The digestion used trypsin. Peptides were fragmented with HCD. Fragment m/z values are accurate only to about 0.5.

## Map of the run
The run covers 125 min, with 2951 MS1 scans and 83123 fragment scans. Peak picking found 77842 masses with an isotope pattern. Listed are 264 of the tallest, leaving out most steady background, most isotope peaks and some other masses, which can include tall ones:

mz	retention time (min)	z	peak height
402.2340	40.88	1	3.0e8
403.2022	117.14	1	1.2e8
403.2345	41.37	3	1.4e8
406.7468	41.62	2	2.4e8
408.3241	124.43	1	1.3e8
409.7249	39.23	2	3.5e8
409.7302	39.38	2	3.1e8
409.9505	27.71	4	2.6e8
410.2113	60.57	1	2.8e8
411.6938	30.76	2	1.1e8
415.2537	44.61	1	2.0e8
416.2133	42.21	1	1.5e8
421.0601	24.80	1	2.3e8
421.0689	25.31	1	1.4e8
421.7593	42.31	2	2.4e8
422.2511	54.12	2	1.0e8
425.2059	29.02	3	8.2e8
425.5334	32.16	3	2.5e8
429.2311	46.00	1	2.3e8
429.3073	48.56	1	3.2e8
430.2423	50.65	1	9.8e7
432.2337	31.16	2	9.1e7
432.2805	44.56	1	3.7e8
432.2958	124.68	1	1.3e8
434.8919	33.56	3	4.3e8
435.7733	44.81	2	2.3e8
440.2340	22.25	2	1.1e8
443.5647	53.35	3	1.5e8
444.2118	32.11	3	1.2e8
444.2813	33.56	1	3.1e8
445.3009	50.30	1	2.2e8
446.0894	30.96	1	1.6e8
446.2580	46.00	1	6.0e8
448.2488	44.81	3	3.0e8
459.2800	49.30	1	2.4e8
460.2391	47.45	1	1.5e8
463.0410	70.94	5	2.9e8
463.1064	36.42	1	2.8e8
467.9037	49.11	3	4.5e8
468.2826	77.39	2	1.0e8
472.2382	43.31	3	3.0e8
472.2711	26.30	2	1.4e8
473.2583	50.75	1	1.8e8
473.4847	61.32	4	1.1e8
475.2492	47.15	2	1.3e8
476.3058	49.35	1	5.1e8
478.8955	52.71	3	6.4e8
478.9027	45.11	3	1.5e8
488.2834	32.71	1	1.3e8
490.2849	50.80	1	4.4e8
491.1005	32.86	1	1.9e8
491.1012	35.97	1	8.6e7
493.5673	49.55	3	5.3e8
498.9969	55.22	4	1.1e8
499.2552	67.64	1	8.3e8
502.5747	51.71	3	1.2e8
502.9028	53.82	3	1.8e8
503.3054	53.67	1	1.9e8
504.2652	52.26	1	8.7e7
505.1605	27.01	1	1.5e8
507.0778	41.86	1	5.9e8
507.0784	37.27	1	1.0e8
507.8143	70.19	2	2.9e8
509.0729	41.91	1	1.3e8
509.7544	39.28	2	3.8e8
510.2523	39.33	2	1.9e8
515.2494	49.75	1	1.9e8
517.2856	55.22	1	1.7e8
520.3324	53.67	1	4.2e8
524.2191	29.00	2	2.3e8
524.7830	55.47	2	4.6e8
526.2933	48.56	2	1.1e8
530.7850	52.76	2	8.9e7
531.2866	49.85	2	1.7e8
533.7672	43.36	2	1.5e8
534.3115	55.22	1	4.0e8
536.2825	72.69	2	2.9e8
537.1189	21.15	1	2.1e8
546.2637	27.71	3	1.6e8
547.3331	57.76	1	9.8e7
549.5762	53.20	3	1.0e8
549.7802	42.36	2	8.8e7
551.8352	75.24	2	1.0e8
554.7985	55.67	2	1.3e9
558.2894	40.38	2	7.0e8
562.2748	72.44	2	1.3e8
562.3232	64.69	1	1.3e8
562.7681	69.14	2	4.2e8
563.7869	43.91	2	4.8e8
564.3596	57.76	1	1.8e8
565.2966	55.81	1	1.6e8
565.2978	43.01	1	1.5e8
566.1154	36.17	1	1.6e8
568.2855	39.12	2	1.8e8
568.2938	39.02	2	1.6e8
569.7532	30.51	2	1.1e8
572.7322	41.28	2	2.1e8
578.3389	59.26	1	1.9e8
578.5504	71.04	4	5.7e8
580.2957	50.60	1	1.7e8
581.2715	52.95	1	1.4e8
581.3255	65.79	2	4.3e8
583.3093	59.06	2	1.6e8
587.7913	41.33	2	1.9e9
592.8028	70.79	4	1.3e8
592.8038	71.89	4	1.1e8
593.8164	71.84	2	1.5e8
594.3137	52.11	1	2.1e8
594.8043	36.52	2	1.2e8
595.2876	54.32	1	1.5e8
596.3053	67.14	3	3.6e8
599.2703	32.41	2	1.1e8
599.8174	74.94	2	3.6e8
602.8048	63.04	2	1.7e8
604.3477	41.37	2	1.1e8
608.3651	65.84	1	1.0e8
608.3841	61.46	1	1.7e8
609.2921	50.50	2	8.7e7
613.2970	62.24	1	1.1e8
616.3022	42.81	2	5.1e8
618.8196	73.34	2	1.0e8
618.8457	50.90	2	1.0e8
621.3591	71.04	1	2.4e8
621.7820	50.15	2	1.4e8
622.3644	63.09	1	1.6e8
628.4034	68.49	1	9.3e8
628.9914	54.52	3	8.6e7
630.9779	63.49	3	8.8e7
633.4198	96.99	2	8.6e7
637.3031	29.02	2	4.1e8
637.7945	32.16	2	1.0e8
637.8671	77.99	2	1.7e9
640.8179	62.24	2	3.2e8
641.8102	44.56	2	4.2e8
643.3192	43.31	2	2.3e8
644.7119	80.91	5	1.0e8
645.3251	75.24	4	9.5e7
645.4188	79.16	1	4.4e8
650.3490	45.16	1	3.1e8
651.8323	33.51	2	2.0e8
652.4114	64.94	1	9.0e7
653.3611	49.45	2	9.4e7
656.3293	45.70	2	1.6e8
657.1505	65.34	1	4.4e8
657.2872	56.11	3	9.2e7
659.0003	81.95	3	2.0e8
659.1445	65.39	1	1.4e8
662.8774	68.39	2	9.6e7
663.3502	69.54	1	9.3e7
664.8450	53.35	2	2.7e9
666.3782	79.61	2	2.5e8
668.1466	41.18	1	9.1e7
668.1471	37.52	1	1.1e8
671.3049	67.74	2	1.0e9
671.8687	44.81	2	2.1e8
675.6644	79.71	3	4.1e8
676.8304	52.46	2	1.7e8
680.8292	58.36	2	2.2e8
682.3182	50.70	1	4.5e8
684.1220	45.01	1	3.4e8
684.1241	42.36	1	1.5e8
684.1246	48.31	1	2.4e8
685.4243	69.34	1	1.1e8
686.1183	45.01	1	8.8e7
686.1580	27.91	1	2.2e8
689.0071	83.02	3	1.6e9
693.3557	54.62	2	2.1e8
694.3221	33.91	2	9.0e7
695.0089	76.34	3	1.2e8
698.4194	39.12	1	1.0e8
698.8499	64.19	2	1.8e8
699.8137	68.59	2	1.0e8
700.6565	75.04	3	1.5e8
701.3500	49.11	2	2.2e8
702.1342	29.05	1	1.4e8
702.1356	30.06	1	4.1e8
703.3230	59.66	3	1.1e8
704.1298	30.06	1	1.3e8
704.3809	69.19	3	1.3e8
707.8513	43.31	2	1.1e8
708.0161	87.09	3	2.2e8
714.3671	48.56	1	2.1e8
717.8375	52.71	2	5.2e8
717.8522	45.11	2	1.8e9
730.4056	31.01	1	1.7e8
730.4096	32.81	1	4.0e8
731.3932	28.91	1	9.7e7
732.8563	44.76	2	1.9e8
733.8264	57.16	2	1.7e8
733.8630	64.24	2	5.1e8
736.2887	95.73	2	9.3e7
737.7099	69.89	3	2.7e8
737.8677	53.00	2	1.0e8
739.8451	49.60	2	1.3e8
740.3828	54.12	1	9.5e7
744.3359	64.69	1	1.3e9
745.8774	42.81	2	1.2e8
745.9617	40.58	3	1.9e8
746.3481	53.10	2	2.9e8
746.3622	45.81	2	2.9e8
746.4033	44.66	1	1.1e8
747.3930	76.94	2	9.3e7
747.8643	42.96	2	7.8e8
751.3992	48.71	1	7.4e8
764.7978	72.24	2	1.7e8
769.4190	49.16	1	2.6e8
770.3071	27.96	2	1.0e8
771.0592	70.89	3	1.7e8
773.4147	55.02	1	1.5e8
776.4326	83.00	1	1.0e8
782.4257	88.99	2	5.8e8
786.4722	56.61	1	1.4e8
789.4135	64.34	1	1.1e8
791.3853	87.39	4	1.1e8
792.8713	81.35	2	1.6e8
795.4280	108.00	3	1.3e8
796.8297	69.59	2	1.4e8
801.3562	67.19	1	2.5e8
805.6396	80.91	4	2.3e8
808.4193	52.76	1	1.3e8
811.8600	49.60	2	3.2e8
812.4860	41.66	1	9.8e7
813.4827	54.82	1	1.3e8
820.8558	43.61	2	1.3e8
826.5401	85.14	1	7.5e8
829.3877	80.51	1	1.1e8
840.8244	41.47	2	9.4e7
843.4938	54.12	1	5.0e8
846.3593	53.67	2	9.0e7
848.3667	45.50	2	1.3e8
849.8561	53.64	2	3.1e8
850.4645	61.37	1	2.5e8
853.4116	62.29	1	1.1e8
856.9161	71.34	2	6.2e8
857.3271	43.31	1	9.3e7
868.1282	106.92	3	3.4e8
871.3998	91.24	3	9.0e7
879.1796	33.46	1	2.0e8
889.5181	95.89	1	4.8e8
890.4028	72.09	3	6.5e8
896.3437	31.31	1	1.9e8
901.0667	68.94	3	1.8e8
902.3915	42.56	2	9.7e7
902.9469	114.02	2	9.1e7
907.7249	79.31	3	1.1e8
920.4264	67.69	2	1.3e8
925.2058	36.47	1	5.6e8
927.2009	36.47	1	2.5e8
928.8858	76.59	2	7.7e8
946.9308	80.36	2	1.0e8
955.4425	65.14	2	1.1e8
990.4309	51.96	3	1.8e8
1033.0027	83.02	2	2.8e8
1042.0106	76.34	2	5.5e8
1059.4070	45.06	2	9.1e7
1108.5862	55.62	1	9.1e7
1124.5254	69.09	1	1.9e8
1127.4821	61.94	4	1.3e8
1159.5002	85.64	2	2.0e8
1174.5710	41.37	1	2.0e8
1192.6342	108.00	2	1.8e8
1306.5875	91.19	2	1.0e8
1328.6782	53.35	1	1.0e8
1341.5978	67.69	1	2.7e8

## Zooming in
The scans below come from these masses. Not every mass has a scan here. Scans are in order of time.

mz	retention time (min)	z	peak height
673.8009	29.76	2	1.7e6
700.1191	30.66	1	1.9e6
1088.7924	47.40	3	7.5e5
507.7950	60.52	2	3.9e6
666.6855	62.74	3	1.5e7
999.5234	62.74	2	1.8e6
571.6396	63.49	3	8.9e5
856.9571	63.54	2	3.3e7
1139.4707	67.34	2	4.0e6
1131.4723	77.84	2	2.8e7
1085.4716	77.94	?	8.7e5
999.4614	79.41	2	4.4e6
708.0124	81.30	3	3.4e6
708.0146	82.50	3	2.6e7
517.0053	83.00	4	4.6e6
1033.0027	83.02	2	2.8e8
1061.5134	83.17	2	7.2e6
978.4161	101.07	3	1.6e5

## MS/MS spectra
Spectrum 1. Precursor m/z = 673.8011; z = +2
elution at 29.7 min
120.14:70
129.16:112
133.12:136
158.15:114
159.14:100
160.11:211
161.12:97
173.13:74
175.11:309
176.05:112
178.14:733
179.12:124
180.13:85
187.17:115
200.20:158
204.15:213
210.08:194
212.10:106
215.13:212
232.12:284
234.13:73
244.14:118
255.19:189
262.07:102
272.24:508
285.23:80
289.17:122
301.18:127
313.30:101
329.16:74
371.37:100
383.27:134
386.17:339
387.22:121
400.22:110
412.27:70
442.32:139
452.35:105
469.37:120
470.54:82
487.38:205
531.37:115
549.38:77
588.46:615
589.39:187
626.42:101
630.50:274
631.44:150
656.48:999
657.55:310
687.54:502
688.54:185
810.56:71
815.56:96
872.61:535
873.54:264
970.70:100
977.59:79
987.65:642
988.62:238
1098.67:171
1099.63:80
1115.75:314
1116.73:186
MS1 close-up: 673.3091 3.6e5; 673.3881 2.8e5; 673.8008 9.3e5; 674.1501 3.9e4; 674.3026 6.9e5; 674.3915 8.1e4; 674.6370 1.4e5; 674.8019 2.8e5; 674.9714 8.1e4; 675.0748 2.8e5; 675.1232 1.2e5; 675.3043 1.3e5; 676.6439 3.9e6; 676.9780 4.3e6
Sequences that fit:
1. AC[Carbamidomethyl]QDGQVGC[Carbamidomethyl]VPR (very strong)
Matched peaks: y(1)+ +R 175.11, y(2)+ +P 272.24, y(3)+ +V 371.37, y(4)+ +C[Carbamidomethyl] 531.37, y(5)+ +G 588.46, y(6)+ +V 687.54, y(7)+ +Q 815.56, y(8)+ +G 872.61, y(9)+ +D 987.65, y(10)+ +Q 1115.75, b(2)+ +AC[Carbamidomethyl] 232.12, y(1)-NH3+ 158.15, y(10)-NH3+ 1098.67, y(10)-H2O++ 549.38, a(2)+ 204.15, y(5)+ isotope 589.39, y(6)+ isotope 688.54, y(8)+ isotope 873.54, y(9)+ isotope 988.62, y(10)-NH3+ isotope 1099.63, y(10)+ isotope 1116.73

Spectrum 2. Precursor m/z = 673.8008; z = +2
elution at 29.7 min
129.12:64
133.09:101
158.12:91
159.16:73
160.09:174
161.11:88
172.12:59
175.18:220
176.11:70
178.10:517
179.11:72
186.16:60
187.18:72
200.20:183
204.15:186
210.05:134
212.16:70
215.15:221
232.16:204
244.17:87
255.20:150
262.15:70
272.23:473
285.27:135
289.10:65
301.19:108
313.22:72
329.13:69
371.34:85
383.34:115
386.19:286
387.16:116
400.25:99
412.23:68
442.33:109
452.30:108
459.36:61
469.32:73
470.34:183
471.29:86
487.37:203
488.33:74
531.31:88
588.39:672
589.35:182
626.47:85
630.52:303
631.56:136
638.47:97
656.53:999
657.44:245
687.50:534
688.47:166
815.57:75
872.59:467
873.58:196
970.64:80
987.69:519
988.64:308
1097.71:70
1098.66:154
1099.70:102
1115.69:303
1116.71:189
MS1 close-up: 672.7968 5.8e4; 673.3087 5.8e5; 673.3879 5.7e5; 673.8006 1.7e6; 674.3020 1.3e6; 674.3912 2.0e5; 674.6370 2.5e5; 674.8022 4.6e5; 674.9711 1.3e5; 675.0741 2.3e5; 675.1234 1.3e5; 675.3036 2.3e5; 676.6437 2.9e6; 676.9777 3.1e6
The same precursor as scan 1 and at about the same time. The peaks in common include scan 1's y(3)+, y(4)+, y(5)+, y(6)+, y(7)+, y(8)+, y(9)+ and y(10)+.
Sequences that fit:
1. AC[Carbamidomethyl]QDGQVGC[Carbamidomethyl]VPR (very strong)
Matched peaks: y(1)+ +R 175.18, y(2)+ +P 272.23, y(3)+ +V 371.34, y(4)+ +C[Carbamidomethyl] 531.31, y(5)+ +G 588.39, y(6)+ +V 687.50, y(7)+ +Q 815.57, y(8)+ +G 872.59, y(9)+ +D 987.69, y(10)+ +Q 1115.69, y(11)++ +C[Carbamidomethyl] 638.47, b(2)+ +AC[Carbamidomethyl] 232.16, y(1)-NH3+ 158.12, y(2)-NH3+ 255.20, y(9)-NH3+ 970.64, y(10)-H2O+ 1097.71, a(2)+ 204.15, y(5)+ isotope 589.35, y(6)+ isotope 688.47, y(8)+ isotope 873.58, y(9)+ isotope 988.64, y(10)+ isotope 1116.71

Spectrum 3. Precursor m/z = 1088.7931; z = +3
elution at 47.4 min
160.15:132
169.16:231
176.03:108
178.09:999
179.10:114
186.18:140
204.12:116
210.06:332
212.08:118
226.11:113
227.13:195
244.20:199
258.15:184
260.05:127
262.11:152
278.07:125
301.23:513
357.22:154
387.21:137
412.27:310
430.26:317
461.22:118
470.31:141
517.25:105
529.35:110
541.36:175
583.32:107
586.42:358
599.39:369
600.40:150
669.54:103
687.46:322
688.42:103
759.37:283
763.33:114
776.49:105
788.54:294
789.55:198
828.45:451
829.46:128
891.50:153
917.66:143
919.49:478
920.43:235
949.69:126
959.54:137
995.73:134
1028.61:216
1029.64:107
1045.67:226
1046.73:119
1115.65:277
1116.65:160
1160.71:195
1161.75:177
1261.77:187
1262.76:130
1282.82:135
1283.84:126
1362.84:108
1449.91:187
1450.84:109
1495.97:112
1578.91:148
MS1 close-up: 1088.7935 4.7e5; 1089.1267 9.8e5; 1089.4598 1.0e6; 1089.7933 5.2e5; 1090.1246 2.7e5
Sequences that fit:
1. [Carbamidomethyl]-VPTDEC[Carbamidomethyl]C[Carbamidomethyl]PVC[Carbamidomethyl]PEGQESTTDQETTGVEGPK (moderate)
Matched peaks: y(2)+ +PK 244.20, y(3)+ +G 301.23, y(4)+ +E 430.26, y(5)+ +V 529.35, y(6)+ +G 586.42, y(7)+ +T 687.46, y(8)+ +T 788.54, y(9)+ +E 917.66, y(10)+ +Q 1045.67, y(11)+ +D 1160.71, y(12)+ +T 1261.77, y(13)+ +T 1362.84, y(14)+ +S 1449.91, y(15)+ +E 1578.91, y(19)++ 995.73, b(4)+ 470.31, b(5)+ +E 599.39, b(6)+ +C[Carbamidomethyl] 759.37, b(7)+ +C[Carbamidomethyl] 919.49, b(9)+ +PV 1115.65, y(7)-H2O+ 669.54, y(10)-NH3+ 1028.61, b(5)+ isotope 600.40, y(7)+ isotope 688.42, b(7)+ isotope 920.43, y(10)-NH3+ isotope 1029.64, y(10)+ isotope 1046.73, b(9)+ isotope 1116.65, y(11)+ isotope 1161.75, y(12)+ isotope 1262.76, y(14)+ isotope 1450.84

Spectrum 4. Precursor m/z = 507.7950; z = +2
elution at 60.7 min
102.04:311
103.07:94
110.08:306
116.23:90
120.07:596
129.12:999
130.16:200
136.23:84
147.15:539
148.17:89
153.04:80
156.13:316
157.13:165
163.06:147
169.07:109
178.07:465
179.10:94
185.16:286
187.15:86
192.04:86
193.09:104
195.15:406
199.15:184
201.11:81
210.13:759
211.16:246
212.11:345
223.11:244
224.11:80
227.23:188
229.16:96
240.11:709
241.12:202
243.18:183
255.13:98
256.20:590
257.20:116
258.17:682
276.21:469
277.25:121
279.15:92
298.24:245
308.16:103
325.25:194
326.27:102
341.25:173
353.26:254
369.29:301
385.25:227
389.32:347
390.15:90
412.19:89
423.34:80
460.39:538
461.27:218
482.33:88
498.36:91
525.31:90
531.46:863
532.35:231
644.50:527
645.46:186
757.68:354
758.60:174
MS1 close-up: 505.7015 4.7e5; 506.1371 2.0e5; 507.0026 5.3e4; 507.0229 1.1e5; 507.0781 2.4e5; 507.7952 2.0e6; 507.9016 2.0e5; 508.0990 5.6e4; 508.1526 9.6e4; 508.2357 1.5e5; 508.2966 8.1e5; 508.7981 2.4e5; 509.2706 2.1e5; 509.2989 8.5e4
Sequences that fit:
1. QEILAALEK (weak)
2. EQILAALEK (very weak)
Different peptides fit this precursor.
Matched peaks under the best match: y(1)+ +K 147.15, y(2)+ +E 276.21, y(3)+ +L 389.32, y(4)+ +A 460.39, y(5)+ +A 531.46, y(6)+ +L 644.50, y(7)+ +I 757.68, b(2)+ +QE 258.17, y(1)-H2O+ 129.12, b(2)-H2O+ 240.11, b(3)-H2O+ 353.26, y(3)+ isotope 390.15, y(4)+ isotope 461.27, y(5)+ isotope 532.35, y(6)+ isotope 645.46, y(7)+ isotope 758.60

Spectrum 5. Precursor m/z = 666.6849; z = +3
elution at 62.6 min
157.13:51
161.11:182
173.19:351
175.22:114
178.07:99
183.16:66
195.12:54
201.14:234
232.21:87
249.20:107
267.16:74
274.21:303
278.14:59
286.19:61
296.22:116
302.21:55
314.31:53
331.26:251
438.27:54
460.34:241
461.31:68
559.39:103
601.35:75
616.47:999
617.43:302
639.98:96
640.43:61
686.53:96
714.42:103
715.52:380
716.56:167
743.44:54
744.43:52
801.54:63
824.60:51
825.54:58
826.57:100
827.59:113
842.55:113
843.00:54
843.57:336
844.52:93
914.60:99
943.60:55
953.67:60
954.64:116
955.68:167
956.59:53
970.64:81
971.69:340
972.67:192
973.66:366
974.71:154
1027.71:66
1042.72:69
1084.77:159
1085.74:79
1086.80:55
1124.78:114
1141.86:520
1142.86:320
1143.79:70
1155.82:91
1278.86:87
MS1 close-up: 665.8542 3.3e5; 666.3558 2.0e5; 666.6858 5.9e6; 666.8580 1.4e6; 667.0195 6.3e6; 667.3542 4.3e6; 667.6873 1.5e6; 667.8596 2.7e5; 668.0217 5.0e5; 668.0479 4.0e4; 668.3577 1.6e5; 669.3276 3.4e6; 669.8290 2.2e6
Sequences that fit:
1. LSIYNEHGIQQVGVEVGR (very strong)
Matched peaks: y(1)+ +R 175.22, y(2)+ +G 232.21, y(3)+ +V 331.26, y(4)+ +E 460.34, y(5)+ +V 559.39, y(6)+ +G 616.47, y(7)+ +V 715.52, y(8)+ +Q 843.57, y(9)+ +Q 971.69, y(10)+ +I 1084.77, y(11)+ +G 1141.86, y(12)+ +H 1278.86, y(12)++ 639.98, y(15)++ +YNE 843.00, b(2)+ +LS 201.14, b(8)+ 914.60, b(9)+ +I 1027.71, b(10)+ +Q 1155.82, y(8)-NH3+ 826.57, y(9)-H2O+ 953.67, y(9)-NH3+ 954.64, b(2)-H2O+ 183.16, a(2)+ 173.19, b(3)-H2O+ or b(5)++ 296.22, y(4)+ isotope 461.31, y(6)+ isotope 617.43, y(7)+ isotope 716.56, y(8)+ isotope 844.52, y(9)+ isotope 972.67, y(10)+ isotope 1085.74, y(11)+ isotope 1142.86

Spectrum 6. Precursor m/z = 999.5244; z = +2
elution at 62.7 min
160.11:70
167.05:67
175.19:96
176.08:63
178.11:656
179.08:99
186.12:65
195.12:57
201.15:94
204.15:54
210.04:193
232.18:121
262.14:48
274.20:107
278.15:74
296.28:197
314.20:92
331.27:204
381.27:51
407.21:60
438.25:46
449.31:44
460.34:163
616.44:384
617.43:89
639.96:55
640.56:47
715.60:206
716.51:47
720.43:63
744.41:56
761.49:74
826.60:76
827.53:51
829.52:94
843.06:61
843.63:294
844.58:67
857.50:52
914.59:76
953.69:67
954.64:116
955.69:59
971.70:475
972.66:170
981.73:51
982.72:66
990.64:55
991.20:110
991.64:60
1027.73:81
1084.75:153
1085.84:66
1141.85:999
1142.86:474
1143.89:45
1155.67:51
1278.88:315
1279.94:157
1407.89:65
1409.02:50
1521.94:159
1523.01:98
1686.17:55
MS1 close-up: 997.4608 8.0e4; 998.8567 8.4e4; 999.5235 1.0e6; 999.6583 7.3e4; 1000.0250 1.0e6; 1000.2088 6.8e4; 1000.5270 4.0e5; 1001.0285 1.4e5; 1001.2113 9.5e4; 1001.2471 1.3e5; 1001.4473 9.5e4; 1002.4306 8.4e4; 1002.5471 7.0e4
Same neutral mass as scan 5, at another charge and at about the same time. Shared peaks include that scan's y(7)+, y(8)+, y(9)+, y(10)+, y(11)+, y(12)+, y(12)++ and y(15)++.
Sequences that fit:
1. LSIYNEHGIQQVGVEVGR (very strong)
Matched peaks: y(1)+ +R 175.19, y(2)+ +G 232.18, y(3)+ +V 331.27, y(4)+ +E 460.34, y(6)+ +GV 616.44, y(7)+ +V 715.60, y(8)+ +Q 843.63, y(9)+ +Q 971.70, y(10)+ +I 1084.75, y(11)+ +G 1141.85, y(12)+ +H 1278.88, y(12)++ 639.96, y(13)+ +E 1407.89, y(14)+ +N 1521.94, y(15)++ +Y 843.06, b(2)+ +LS 201.15, b(3)+ +I 314.20, b(6)+ +YNE 720.43, b(7)+ +H 857.50, b(8)+ +G 914.59, b(9)+ +I 1027.73, b(10)+ +Q 1155.67, y(8)-NH3+ 826.60, y(9)-H2O+ 953.69, y(9)-NH3+ 954.64, b(3)-H2O+ 296.28, a(4)+ 449.31, a(7)+ 829.52, p-H2O++ 990.64, y(6)+ isotope 617.43, y(7)+ isotope 716.51, y(8)-NH3+ isotope 827.53, y(8)+ isotope 844.58, y(9)-NH3+ isotope 955.69, y(9)+ isotope 972.66, y(10)+ isotope 1085.84, y(11)+ isotope 1142.86, y(12)+ isotope 1279.94, y(13)+ isotope 1409.02, y(14)+ isotope 1523.01

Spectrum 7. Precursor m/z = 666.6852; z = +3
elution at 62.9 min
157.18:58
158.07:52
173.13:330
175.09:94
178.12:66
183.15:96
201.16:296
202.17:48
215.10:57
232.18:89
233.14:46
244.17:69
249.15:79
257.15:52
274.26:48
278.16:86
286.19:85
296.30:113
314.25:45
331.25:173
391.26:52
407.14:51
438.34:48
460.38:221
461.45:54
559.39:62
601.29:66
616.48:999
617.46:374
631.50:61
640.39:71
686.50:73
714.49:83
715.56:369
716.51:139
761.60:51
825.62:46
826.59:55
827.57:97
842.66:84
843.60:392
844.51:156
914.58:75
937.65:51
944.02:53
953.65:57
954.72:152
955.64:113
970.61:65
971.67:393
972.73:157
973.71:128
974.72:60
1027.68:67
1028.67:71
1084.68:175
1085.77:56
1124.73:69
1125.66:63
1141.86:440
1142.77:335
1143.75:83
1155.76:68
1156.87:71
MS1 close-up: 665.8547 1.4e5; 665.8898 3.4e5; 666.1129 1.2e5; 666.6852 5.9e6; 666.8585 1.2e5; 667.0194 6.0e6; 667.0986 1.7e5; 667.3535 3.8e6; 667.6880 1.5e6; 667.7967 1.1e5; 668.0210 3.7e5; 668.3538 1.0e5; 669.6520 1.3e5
The same neutral mass as scan 6, at another charge and at about the same time. The peaks in common include that scan's y(3)+, y(4)+, y(6)+, y(7)+, y(8)+, y(9)+, y(10)+ and y(11)+.
Sequences that fit:
1. LSIYNEHGIQQVGVEVGR (very strong)
Matched peaks: y(1)+ +R 175.09, y(2)+ +G 232.18, y(3)+ +V 331.25, y(4)+ +E 460.38, y(5)+ +V 559.39, y(6)+ +G 616.48, y(7)+ +V 715.56, y(8)+ +Q 843.60, y(9)+ +Q 971.67, y(10)+ +I 1084.68, y(11)+ +G 1141.86, b(2)+ +LS 201.16, b(8)+ 914.58, b(9)+ +I 1027.68, b(10)+ +Q 1155.76, y(1)-H2O+ 157.18, y(8)-NH3+ 826.59, y(9)-H2O+ 953.65, y(11)-NH3+ 1124.73, b(2)-H2O+ 183.15, a(2)+ 173.13, b(3)-H2O+ or b(5)++ 296.30, y(4)+ isotope 461.45, y(6)+ isotope 617.46, y(7)+ isotope 716.51, y(8)+ isotope 844.51, y(9)+ isotope 972.73, y(10)+ isotope 1085.77, y(11)+ isotope 1142.77

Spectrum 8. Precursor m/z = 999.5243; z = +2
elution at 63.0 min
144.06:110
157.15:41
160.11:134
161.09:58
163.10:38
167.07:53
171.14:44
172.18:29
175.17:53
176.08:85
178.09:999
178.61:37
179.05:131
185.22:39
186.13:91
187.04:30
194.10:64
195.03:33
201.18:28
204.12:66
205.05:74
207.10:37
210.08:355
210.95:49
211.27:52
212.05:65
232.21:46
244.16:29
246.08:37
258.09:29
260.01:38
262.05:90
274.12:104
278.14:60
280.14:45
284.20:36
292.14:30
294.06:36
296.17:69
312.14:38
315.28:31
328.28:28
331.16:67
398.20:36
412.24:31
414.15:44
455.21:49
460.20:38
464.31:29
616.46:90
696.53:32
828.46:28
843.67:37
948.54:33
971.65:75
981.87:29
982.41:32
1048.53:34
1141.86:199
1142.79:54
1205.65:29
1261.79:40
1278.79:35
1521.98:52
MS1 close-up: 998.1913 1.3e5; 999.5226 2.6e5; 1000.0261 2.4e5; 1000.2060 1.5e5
The same precursor as scan 6 and at about the same time. The peaks in common include that scan's y(1)+, y(2)+, y(3)+, y(6)+, y(8)+, y(9)+, y(11)+ and y(12)+.
Sequences that fit:
1. LSIYNEHGIQQVGVEVGR (strong)
Matched peaks: y(1)+ +R 175.17, y(2)+ +G 232.21, y(3)+ +V 331.16, y(6)+ +GVE 616.46, y(8)+ +QV 843.67, y(9)+ +Q 971.65, y(11)+ +GI 1141.86, y(12)+ +H 1278.79, b(2)+ +LS 201.18, y(1)-H2O+ 157.15, y(12)-NH3+ 1261.79, b(3)-H2O+ 296.17, y(11)+ isotope 1142.79

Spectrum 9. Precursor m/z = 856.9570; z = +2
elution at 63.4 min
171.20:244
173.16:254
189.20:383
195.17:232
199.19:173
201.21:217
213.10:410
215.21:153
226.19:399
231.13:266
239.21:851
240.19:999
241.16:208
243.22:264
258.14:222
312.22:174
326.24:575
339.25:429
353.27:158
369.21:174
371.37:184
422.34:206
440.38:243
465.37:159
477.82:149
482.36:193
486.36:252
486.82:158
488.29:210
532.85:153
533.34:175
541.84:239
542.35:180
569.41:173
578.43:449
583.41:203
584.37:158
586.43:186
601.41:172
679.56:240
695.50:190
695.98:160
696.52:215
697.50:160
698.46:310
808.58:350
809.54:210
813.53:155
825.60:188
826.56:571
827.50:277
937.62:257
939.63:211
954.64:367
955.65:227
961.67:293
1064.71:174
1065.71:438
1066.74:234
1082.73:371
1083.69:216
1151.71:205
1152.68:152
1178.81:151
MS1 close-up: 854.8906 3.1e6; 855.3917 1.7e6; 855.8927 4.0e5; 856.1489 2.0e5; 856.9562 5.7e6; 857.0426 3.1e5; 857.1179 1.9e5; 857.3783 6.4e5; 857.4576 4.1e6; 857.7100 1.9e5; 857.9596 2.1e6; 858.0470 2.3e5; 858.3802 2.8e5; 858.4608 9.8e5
Sequences that fit:
1. QKPQITEEQLETVVA (strong)
Matched peaks: y(2)+ +VA 189.20, b(4)+ 482.36, b(6)+ +IT 696.52, b(7)+ +E 825.60, b(8)+ +E 954.64, b(9)+ +Q 1082.73, y(2)-H2O+ 171.20, y(4)-H2O+ 371.37, b(2)-H2O+ 239.21, b(2)-NH3+ 240.19, b(4)-NH3+ 465.37, b(5)-NH3+ 578.43, b(6)-NH3+ 679.56, b(7)-NH3+ 808.58, b(8)-NH3+ 937.62, b(9)-H2O+ 1064.71, b(10)-NH3+ 1178.81, a(3)+ 326.24, b(7)-NH3+ isotope 809.54, b(8)+ isotope 955.65, b(9)+ isotope 1083.69

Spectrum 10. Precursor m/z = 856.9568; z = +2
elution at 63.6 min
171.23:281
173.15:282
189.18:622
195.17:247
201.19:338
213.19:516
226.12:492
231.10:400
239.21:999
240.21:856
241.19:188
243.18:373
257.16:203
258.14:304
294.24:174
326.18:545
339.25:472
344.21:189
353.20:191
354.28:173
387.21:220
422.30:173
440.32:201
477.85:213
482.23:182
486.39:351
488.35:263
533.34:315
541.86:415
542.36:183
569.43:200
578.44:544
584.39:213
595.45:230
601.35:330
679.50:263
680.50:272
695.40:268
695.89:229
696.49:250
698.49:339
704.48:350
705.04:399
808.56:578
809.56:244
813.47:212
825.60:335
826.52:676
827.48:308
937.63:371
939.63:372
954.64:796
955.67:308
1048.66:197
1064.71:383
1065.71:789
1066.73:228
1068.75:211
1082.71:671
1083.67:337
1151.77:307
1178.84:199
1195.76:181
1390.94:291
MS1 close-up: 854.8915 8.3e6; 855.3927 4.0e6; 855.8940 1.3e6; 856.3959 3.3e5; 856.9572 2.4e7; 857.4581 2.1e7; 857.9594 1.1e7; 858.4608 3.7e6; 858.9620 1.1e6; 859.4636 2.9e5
The same precursor as scan 9 and at about the same time. The peaks in common include that scan's b(4)+, b(7)+, b(8)+, b(9)+ and y(2)+.
Sequences that fit:
1. QKPQITEEQLETVVA (very strong)
Matched peaks: y(2)+ +VA 189.18, b(2)+ +QK 257.16, b(4)+ +PQ 482.23, b(5)+ +I 595.45, b(7)+ +TE 825.60, b(8)+ +E 954.64, b(8)++ 477.85, b(9)+ +Q 1082.71, b(10)+ +L 1195.76, y(2)-H2O+ 171.23, b(2)-H2O+ 239.21, b(5)-NH3+ 578.44, b(6)-NH3+ 679.50, b(10)-NH3+ 1178.84, a(3)+ 326.18, b(8)+ isotope 955.67, b(9)+ isotope 1083.67

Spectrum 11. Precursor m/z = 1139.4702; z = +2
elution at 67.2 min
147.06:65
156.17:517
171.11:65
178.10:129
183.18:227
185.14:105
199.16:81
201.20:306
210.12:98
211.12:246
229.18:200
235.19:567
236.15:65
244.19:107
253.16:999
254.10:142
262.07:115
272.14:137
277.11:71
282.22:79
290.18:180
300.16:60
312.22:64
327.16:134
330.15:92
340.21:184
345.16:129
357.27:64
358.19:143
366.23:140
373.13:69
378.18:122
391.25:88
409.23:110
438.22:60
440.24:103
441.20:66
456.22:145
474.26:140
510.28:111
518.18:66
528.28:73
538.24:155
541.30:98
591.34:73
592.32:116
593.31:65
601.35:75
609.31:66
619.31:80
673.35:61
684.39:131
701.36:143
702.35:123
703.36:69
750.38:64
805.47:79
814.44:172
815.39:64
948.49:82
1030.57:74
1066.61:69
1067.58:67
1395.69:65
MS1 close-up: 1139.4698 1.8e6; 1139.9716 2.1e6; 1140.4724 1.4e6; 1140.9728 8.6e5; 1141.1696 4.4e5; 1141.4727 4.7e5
Sequences that fit:
1. EVEC[Carbamidomethyl]TTYSEIC[Carbamidomethyl]TM[Oxidation]EYLPH (weak)
2. EVEC[Carbamidomethyl]TTYSEIC[Carbamidomethyl]TM[Oxidation]EYIPH (weak)
Mass alone cannot separate the I and L versions.
Matched peaks under the best match: y(1)+ +H 156.17, y(2)+ +P 253.16, y(3)+ +L 366.23, y(6)+ +M[Oxidation]EY 805.47, y(11)+ 1395.69, b(2)+ +EV 229.18, b(3)+ +E 358.19, b(4)+ +C[Carbamidomethyl] 518.18, b(5)+ +T 619.31, y(2)-H2O+ 235.19, b(2)-H2O+ 211.12, b(3)-H2O+ 340.21, b(5)-H2O+ 601.35, a(2)+ 201.20, a(3)+ 330.15, a(5)+ 591.34

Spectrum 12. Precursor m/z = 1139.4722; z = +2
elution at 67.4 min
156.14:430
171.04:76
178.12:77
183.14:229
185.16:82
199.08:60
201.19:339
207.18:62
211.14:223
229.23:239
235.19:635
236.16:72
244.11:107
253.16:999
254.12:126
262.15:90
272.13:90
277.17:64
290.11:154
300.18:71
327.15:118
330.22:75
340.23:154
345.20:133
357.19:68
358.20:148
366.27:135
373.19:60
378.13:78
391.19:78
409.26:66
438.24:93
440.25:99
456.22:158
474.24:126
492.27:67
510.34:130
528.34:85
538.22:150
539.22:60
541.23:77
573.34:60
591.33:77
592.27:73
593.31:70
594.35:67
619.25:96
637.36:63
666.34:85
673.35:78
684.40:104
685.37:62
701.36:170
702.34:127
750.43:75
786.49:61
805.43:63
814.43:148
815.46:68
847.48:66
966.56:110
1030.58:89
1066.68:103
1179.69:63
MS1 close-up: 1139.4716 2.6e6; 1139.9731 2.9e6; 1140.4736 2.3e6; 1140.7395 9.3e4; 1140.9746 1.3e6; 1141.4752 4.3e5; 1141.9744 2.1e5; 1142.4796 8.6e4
Sequences that fit:
1. EVEC[Carbamidomethyl]TTYSEIC[Carbamidomethyl]TM[Oxidation]EYLPH (weak)
2. EVEC[Carbamidomethyl]TTYSEIC[Carbamidomethyl]TM[Oxidation]EYIPH (weak)
Mass alone cannot separate the I and L versions.
Matched peaks under the best match: y(1)+ +H 156.14, y(2)+ +P 253.16, y(3)+ +L 366.27, y(6)+ +M[Oxidation]EY 805.43, y(9)+ +IC[Carbamidomethyl]T 1179.69, b(2)+ +EV 229.23, b(3)+ +E 358.20, b(5)+ +C[Carbamidomethyl]T 619.25, y(2)-H2O+ 235.19, b(2)-H2O+ 211.14, b(3)-H2O+ 340.23, a(2)+ 201.19, a(3)+ 330.22, a(5)+ 591.33

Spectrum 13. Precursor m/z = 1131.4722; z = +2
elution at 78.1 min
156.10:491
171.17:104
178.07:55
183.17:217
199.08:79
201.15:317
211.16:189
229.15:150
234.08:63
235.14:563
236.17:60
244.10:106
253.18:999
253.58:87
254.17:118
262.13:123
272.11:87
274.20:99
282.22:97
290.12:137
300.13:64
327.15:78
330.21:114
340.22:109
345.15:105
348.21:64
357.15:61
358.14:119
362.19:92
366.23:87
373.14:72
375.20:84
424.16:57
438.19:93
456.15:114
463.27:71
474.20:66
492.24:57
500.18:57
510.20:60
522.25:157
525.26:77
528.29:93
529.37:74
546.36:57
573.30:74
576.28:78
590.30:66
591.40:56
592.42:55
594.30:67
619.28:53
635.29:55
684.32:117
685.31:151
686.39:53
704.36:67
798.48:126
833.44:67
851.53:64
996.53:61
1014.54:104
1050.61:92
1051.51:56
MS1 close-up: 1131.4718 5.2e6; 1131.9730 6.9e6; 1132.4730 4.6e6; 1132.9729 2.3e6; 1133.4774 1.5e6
Sequences that fit:
1. EVEC[Carbamidomethyl]TTYSEIC[Carbamidomethyl]TMEYLPH (weak)
2. EVEC[Carbamidomethyl]TTYSEIC[Carbamidomethyl]TMEYIPH (weak)
Mass alone cannot separate the I and L versions.
Matched peaks under the best match: y(1)+ +H 156.10, y(2)+ +P 253.18, y(3)+ +L 366.23, y(8)+ 1050.61, b(2)+ +EV 229.15, b(3)+ +E 358.14, b(5)+ +C[Carbamidomethyl]T 619.28, y(2)-H2O+ 235.14, y(3)-H2O+ 348.21, b(2)-H2O+ 211.16, b(3)-H2O+ 340.22, b(4)-H2O+ 500.18, a(2)+ 201.15, a(3)+ 330.21, y(8)+ isotope 1051.51

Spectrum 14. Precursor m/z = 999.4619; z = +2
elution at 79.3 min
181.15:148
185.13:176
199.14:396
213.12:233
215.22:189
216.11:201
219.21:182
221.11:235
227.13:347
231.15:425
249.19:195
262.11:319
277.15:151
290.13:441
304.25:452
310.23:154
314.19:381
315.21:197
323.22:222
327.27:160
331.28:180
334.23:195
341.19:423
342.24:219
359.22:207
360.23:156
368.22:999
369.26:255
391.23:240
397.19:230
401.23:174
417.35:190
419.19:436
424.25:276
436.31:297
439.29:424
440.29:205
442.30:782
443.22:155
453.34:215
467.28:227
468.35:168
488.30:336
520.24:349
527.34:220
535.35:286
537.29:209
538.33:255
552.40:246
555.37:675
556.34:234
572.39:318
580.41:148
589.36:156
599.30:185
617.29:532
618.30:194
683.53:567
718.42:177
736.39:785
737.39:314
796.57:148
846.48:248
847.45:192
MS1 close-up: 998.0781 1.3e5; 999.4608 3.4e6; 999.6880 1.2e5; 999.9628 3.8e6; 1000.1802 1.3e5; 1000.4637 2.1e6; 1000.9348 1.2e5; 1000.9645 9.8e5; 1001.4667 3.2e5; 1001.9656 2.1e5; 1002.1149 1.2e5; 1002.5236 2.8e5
Sequences that fit:
1. YGFVLPESQIQPTC[Carbamidomethyl]EET (strong)
Matched peaks: y(2)+ +ET 249.19, y(4)+ +C[Carbamidomethyl]E 538.33, y(6)+ +PT 736.39, b(2)+ +YG 221.11, b(3)+ +F 368.22, b(4)+ +V 467.28, b(5)+ +L 580.41, a(5)+ 552.40, b(3)+ isotope 369.26, y(6)+ isotope 737.39

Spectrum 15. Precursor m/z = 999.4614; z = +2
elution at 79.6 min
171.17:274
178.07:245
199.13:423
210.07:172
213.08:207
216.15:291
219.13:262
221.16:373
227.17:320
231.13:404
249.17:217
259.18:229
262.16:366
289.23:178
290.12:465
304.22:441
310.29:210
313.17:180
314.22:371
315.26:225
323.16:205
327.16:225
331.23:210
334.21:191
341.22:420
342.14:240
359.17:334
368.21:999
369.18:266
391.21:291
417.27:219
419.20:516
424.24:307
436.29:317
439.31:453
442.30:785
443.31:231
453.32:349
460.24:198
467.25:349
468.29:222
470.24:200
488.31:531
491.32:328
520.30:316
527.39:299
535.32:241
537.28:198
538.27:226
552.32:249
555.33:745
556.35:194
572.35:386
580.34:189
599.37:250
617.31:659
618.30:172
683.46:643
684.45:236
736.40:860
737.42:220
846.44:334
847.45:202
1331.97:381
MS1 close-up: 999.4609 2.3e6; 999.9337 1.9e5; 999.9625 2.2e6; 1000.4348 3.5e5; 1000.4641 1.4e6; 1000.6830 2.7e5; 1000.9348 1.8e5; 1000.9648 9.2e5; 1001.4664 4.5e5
The same precursor as scan 14 and at about the same time. The peaks in common include that scan's b(2)+, b(3)+, b(4)+, b(5)+, y(2)+, y(4)+ and y(6)+.
Sequences that fit:
1. YGFVLPESQIQPTC[Carbamidomethyl]EET (strong)
Matched peaks: y(2)+ +ET 249.17, y(4)+ +C[Carbamidomethyl]E 538.27, y(6)+ +PT 736.40, b(2)+ +YG 221.16, b(3)+ +F 368.21, b(4)+ +V 467.25, b(5)+ +L 580.34, a(4)+ 439.31, a(5)+ 552.32, b(3)+ isotope 369.18, y(6)+ isotope 737.42

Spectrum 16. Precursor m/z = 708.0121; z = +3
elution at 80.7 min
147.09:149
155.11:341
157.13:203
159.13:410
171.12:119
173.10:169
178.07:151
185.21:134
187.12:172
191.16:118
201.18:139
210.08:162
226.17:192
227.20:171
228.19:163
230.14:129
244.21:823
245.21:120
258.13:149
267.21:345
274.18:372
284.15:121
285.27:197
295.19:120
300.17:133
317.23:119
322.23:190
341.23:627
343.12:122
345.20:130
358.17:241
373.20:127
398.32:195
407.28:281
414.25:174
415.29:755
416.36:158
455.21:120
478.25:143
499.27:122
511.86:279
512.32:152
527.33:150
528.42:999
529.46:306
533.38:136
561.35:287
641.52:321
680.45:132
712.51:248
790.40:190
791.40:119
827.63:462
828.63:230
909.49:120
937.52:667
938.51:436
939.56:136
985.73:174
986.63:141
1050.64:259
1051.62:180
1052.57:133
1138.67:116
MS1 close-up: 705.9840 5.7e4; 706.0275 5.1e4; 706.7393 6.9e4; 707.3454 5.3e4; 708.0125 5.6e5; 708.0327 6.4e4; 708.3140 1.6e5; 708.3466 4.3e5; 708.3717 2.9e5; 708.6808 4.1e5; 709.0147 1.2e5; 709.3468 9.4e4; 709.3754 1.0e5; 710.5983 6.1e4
Sequences that fit:
1. FFEH[Carbamidomethyl]FGDLSSADAILGNPK (very weak)
2. FFEHFGD[Carbamidomethyl]LSSADAILGNPK (very weak)
3. FFE[Carbamidomethyl]HFGDLSSADAILGNPK (very weak)
These differ only in where the modification sits.
Matched peaks under the best match: y(1)+ +K 147.09, y(2)+ +P 244.21, y(3)+ +N 358.17, y(4)+ +G 415.29, y(5)+ +L 528.42, y(6)+ +I 641.52, y(7)+ +A 712.51, y(8)+ +D 827.63, y(10)+ +SA 985.73, b(2)+ +FF 295.19, b(7)+ 937.52, b(8)+ +L 1050.64, y(3)-NH3+ 341.23, y(4)-NH3+ 398.32, a(2)+ 267.21, a(7)+ 909.49, y(4)+ isotope 416.36, y(5)+ isotope 529.46, y(8)+ isotope 828.63, b(7)+ isotope 938.51, b(8)+ isotope 1051.62

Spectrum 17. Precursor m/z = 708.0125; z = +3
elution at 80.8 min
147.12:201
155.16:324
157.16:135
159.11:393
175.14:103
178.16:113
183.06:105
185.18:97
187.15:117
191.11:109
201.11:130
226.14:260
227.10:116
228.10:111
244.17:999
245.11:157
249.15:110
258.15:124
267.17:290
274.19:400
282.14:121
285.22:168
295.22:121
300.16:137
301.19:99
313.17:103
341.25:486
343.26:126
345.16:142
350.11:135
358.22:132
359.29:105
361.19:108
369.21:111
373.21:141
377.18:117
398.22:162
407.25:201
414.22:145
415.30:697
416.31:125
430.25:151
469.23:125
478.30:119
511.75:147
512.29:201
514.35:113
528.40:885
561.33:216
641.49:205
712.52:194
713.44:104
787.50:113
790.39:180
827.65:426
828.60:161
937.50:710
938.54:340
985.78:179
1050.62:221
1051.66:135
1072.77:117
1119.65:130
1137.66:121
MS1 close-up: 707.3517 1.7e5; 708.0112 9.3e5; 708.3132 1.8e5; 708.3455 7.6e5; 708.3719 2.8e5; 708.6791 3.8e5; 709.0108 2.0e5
Sequences that fit:
1. FFEHFGD[Carbamidomethyl]LSSADAILGNPK (very weak)
2. FFEH[Carbamidomethyl]FGDLSSADAILGNPK (very weak)
3. FFE[Carbamidomethyl]HFGDLSSADAILGNPK (very weak)
These differ only in where the modification sits.
Matched peaks under the best match: y(1)+ +K 147.12, y(2)+ +P 244.17, y(3)+ +N 358.22, y(4)+ +G 415.30, y(5)+ +L 528.40, y(6)+ +I 641.49, y(7)+ +A 712.52, y(8)+ +D 827.65, y(11)+ +SSA 1072.77, b(2)+ +FF 295.22, b(4)+ +EH 561.33, b(7)+ +FGD[Carbamidomethyl] 937.50, b(7)++ 469.23, b(8)+ +L 1050.62, b(9)+ +S 1137.66, y(3)-NH3+ 341.25, a(2)+ 267.17, y(4)+ isotope 416.31, y(7)+ isotope 713.44, y(8)+ isotope 828.60, b(7)+ isotope 938.54, b(8)+ isotope 1051.66

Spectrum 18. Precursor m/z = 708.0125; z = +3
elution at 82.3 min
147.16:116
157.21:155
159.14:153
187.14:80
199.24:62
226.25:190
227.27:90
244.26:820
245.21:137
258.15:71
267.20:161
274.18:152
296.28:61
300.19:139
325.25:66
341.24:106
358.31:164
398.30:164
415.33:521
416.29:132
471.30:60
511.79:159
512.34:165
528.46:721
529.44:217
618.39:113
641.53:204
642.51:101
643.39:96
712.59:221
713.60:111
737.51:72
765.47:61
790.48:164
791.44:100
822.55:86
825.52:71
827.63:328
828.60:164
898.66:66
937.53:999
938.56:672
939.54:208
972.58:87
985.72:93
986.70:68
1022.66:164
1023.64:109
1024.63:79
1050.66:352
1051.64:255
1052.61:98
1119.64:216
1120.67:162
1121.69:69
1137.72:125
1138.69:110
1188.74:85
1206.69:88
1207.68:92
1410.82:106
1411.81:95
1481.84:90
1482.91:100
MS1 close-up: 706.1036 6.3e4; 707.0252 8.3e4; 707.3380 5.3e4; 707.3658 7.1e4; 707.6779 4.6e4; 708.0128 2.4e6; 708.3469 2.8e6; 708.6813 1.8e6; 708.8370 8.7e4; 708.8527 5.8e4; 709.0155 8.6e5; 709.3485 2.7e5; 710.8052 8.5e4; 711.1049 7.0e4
Sequences that fit:
1. FFEH[Carbamidomethyl]FGDLSSADAILGNPK (weak)
2. [Carbamidomethyl]-FFEHFGDLSSADAILGNPK (very weak)
3. FFE[Carbamidomethyl]HFGDLSSADAILGNPK (very weak)
These differ only in where the modification sits.
Matched peaks under the best match: y(1)+ +K 147.16, y(2)+ +P 244.26, y(3)+ +N 358.31, y(4)+ +G 415.33, y(5)+ +L 528.46, y(6)+ +I 641.53, y(7)+ +A 712.59, y(8)+ +D 827.63, y(9)+ +A 898.66, y(10)+ +S 985.72, b(4)+ 618.39, b(5)+ +F 765.47, b(6)+ +G 822.55, b(7)+ +D 937.53, b(8)+ +L 1050.66, b(9)+ +S 1137.72, b(12)+ +SAD 1410.82, b(13)+ +A 1481.84, y(2)-H2O+ 226.25, y(3)-NH3+ 341.24, y(4)-NH3+ 398.30, b(9)-H2O+ 1119.64, b(10)-H2O+ 1206.69, a(2)+ 267.20, a(5)+ 737.51, y(4)+ isotope 416.29, y(5)+ isotope 529.44, y(6)+ isotope 642.51, y(7)+ isotope 713.60, y(8)+ isotope 828.60, b(7)+ isotope 938.56, y(10)+ isotope 986.70, b(8)+ isotope 1051.64, b(9)-H2O+ isotope 1120.67, b(9)+ isotope 1138.69, b(12)+ isotope 1411.81, b(13)+ isotope 1482.91

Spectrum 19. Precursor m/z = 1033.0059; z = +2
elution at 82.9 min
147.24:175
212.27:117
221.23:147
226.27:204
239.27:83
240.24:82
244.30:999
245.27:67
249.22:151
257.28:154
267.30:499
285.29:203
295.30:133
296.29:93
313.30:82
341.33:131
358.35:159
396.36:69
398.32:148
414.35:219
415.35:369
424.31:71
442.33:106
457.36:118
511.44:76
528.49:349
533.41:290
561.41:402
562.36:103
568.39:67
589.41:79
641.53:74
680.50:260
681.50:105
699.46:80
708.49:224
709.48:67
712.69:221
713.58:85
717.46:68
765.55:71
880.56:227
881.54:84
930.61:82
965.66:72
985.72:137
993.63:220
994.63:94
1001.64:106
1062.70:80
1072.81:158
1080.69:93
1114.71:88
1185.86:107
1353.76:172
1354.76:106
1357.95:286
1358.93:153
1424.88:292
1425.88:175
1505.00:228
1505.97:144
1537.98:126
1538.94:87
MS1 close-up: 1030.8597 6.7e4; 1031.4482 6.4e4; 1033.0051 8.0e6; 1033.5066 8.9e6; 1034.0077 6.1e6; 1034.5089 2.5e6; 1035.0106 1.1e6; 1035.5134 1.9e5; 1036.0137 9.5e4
Sequences that fit:
1. FFEHFGDLSSADAILGNPK (very strong)
Matched peaks: y(1)+ +K 147.24, y(2)+ +P 244.30, y(3)+ +N 358.35, y(4)+ +G 415.35, y(5)+ +L 528.49, y(6)+ +I 641.53, y(7)+ +A 712.69, y(10)+ +SAD 985.72, y(11)+ +S 1072.81, y(12)+ +L 1185.86, y(14)+ +GD 1357.95, y(15)+ +F 1505.00, b(2)+ +FF 295.30, b(3)+ +E 424.31, b(4)+ +H 561.41, b(5)+ +F 708.49, b(6)+ +G 765.55, b(7)+ +D 880.56, b(8)+ +L 993.63, b(9)+ +S 1080.69, b(12)+ +SAD 1353.76, b(13)+ +A 1424.88, b(14)+ +I 1537.98, y(2)-H2O+ 226.27, y(3)-NH3+ 341.33, y(4)-NH3+ 398.32, y(5)-NH3+ 511.44, b(9)-H2O+ 1062.70, a(2)+ 267.30, a(3)+ 396.36, a(4)+ 533.41, a(5)+ 680.50, a(8)+ 965.66, b(4)+ isotope 562.36, b(5)+ isotope 709.48, y(7)+ isotope 713.58, b(7)+ isotope 881.54, b(8)+ isotope 994.63, b(12)+ isotope 1354.76, y(14)+ isotope 1358.93, b(13)+ isotope 1425.88, y(15)+ isotope 1505.97, b(14)+ isotope 1538.94

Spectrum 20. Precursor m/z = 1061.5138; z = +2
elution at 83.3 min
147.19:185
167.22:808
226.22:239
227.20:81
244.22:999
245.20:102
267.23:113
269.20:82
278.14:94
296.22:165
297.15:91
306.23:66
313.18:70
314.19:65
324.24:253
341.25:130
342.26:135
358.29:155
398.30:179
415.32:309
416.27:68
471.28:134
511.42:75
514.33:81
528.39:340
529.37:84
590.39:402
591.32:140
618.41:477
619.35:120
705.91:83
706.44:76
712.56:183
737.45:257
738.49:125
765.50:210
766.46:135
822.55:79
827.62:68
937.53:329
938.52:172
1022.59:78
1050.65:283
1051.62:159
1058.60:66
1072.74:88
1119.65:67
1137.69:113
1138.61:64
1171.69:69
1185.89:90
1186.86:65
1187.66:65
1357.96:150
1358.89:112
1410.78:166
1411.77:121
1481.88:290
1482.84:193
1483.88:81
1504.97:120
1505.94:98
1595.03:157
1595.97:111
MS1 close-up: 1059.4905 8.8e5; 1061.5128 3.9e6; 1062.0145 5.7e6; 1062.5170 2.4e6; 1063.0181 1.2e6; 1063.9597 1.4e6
Sequences that fit:
1. FFEH[Carbamidomethyl]FGDLSSADAILGNPK (weak)
2. [Carbamidomethyl]-FFEHFGDLSSADAILGNPK (very weak)
3. FFE[Carbamidomethyl]HFGDLSSADAILGNPK (very weak)
These differ only in where the modification sits.
Matched peaks under the best match: y(1)+ +K 147.19, y(2)+ +P 244.22, y(3)+ +N 358.29, y(4)+ +G 415.32, y(5)+ +L 528.39, y(7)+ +AI 712.56, y(8)+ +D 827.62, y(11)+ +SSA 1072.74, y(12)+ +L 1185.89, y(14)+ +GD 1357.96, y(15)+ +F 1504.97, b(4)+ 618.41, b(5)+ +F 765.50, b(6)+ +G 822.55, b(7)+ +D 937.53, b(8)+ +L 1050.65, b(9)+ +S 1137.69, b(12)+ +SAD 1410.78, b(12)++ 705.91, b(13)+ +A 1481.88, b(14)+ +I 1595.03, y(2)-H2O+ 226.22, y(3)-NH3+ 341.25, y(4)-NH3+ 398.30, y(5)-NH3+ 511.42, b(9)-H2O+ 1119.65, a(2)+ 267.23, a(4)+ 590.39, a(5)+ 737.45, a(8)+ 1022.59, y(4)+ isotope 416.27, y(5)+ isotope 529.37, b(4)+ isotope 619.35, b(5)+ isotope 766.46, b(7)+ isotope 938.52, b(8)+ isotope 1051.62, b(9)+ isotope 1138.61, y(12)+ isotope 1186.86, y(14)+ isotope 1358.89, b(12)+ isotope 1411.77, b(13)+ isotope 1482.84, y(15)+ isotope 1505.94, b(14)+ isotope 1595.97

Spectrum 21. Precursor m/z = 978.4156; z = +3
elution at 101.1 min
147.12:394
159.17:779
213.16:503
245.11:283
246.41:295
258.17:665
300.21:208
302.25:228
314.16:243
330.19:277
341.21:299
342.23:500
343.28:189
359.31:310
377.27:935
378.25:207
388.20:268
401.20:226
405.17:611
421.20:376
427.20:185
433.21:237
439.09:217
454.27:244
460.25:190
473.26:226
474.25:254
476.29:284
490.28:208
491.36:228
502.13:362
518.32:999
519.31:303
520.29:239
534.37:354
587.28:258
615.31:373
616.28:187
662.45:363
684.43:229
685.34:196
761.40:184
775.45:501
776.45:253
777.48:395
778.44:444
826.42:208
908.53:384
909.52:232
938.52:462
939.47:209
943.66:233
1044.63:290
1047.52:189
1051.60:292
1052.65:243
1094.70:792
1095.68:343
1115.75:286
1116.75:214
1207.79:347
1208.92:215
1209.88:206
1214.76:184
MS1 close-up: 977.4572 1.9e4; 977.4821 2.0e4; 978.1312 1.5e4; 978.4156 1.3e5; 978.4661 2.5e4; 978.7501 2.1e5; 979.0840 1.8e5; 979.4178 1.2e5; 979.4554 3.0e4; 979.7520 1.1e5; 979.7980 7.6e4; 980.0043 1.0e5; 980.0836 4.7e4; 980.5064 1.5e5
Sequences that fit:
1. C[Carbamidomethyl]PM[Oxidation]IPC[Carbamidomethyl]YISSPDEC[Carbamidomethyl]LWMDWVTEK (very strong)
Matched peaks: y(1)+ +K 147.12, y(3)+ +TE 377.27, y(4)+ +V 476.29, y(5)+ +W 662.45, y(6)+ +D 777.48, y(7)+ +M 908.53, y(8)+ +W 1094.70, y(9)+ +L 1207.79, y(10)++ +C[Carbamidomethyl] 684.43, b(2)+ +C[Carbamidomethyl]P 258.17, b(3)+ +M[Oxidation] 405.17, b(4)+ +I 518.32, b(5)+ +P 615.31, b(6)+ +C[Carbamidomethyl] 775.45, b(7)+ +Y 938.52, b(8)+ +I 1051.60, a(4)+ 490.28, b(6)++ or b(3)-NH3+ 388.20, imm W 159.17, y(3)+ isotope 378.25, b(4)+ isotope 519.31, b(5)+ isotope 616.28, b(6)+ isotope 776.45, y(7)+ isotope 909.52, b(7)+ isotope 939.47, b(8)+ isotope 1052.65, y(8)+ isotope 1095.68, y(9)+ isotope 1208.92

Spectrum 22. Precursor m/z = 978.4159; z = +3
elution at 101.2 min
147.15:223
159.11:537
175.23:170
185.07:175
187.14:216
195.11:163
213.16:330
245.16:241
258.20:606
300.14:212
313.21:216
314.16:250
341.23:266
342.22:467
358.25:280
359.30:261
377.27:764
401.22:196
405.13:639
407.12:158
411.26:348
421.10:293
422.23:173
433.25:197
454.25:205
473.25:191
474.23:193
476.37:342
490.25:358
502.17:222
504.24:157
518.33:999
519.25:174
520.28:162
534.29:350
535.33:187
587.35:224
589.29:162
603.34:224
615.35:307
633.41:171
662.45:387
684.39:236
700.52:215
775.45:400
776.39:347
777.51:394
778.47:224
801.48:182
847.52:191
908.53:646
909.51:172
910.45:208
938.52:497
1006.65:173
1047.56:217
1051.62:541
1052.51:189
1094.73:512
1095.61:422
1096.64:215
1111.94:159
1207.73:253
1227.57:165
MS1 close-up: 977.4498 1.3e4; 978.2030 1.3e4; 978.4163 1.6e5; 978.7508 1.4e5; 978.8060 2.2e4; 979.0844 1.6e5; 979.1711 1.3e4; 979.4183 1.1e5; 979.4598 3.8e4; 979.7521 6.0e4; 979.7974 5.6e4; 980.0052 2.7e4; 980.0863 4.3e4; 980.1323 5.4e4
Same precursor as scan 21 and at about the same time. The peaks in common include that scan's y(3)+, y(4)+, y(5)+, y(6)+, y(7)+, y(8)+, y(9)+ and y(10)++.
Sequences that fit:
1. C[Carbamidomethyl]PM[Oxidation]IPC[Carbamidomethyl]YISSPDEC[Carbamidomethyl]LWMDWVTEK (very strong)
Matched peaks: y(1)+ +K 147.15, y(3)+ +TE 377.27, y(4)+ +V 476.37, y(5)+ +W 662.45, y(6)+ +D 777.51, y(7)+ +M 908.53, y(8)+ +W 1094.73, y(9)+ +L 1207.73, y(10)++ +C[Carbamidomethyl] 684.39, b(2)+ +C[Carbamidomethyl]P 258.20, b(3)+ +M[Oxidation] 405.13, b(4)+ +I 518.33, b(5)+ +P 615.35, b(6)+ +C[Carbamidomethyl] 775.45, b(7)+ +Y 938.52, b(8)+ +I 1051.62, a(5)+ 587.35, a(7)+ 910.45, imm W 159.11, b(4)+ isotope 519.25, y(6)+ isotope 778.47, y(7)+ isotope 909.51, b(8)+ isotope 1052.51, y(8)+ isotope 1095.61

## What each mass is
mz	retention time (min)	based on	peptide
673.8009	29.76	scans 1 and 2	AC[Carbamidomethyl]QDGQVGC[Carbamidomethyl]VPR
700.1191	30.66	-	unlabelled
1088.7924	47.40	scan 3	[Carbamidomethyl]-VPTDEC[Carbamidomethyl]C[Carbamidomethyl]PVC[Carbamidomethyl]PEGQESTTDQETTGVEGPK (uncertain)
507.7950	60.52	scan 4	QEILAALEK (uncertain)
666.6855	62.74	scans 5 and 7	LSIYNEHGIQQVGVEVGR
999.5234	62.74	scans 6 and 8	LSIYNEHGIQQVGVEVGR
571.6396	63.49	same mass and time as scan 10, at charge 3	QKPQITEEQLETVVA
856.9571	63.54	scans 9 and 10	QKPQITEEQLETVVA
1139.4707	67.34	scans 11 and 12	EVEC[Carbamidomethyl]TTYSEIC[Carbamidomethyl]TM[Oxidation]EYLPH (I or L uncertain)
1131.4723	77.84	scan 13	EVEC[Carbamidomethyl]TTYSEIC[Carbamidomethyl]TMEYLPH (I or L uncertain)
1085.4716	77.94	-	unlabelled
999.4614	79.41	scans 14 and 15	YGFVLPESQIQPTC[Carbamidomethyl]EET
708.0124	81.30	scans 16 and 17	FFEHFGD[Carbamidomethyl]LSSADAILGNPK (only a guess)
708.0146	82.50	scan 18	FFEH[Carbamidomethyl]FGDLSSADAILGNPK (only a guess)
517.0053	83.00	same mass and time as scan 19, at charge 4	FFEHFGDLSSADAILGNPK
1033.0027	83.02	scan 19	FFEHFGDLSSADAILGNPK
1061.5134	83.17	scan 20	FFEH[Carbamidomethyl]FGDLSSADAILGNPK (only a guess)
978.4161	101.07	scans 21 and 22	C[Carbamidomethyl]PM[Oxidation]IPC[Carbamidomethyl]YISSPDEC[Carbamidomethyl]LWMDWVTEK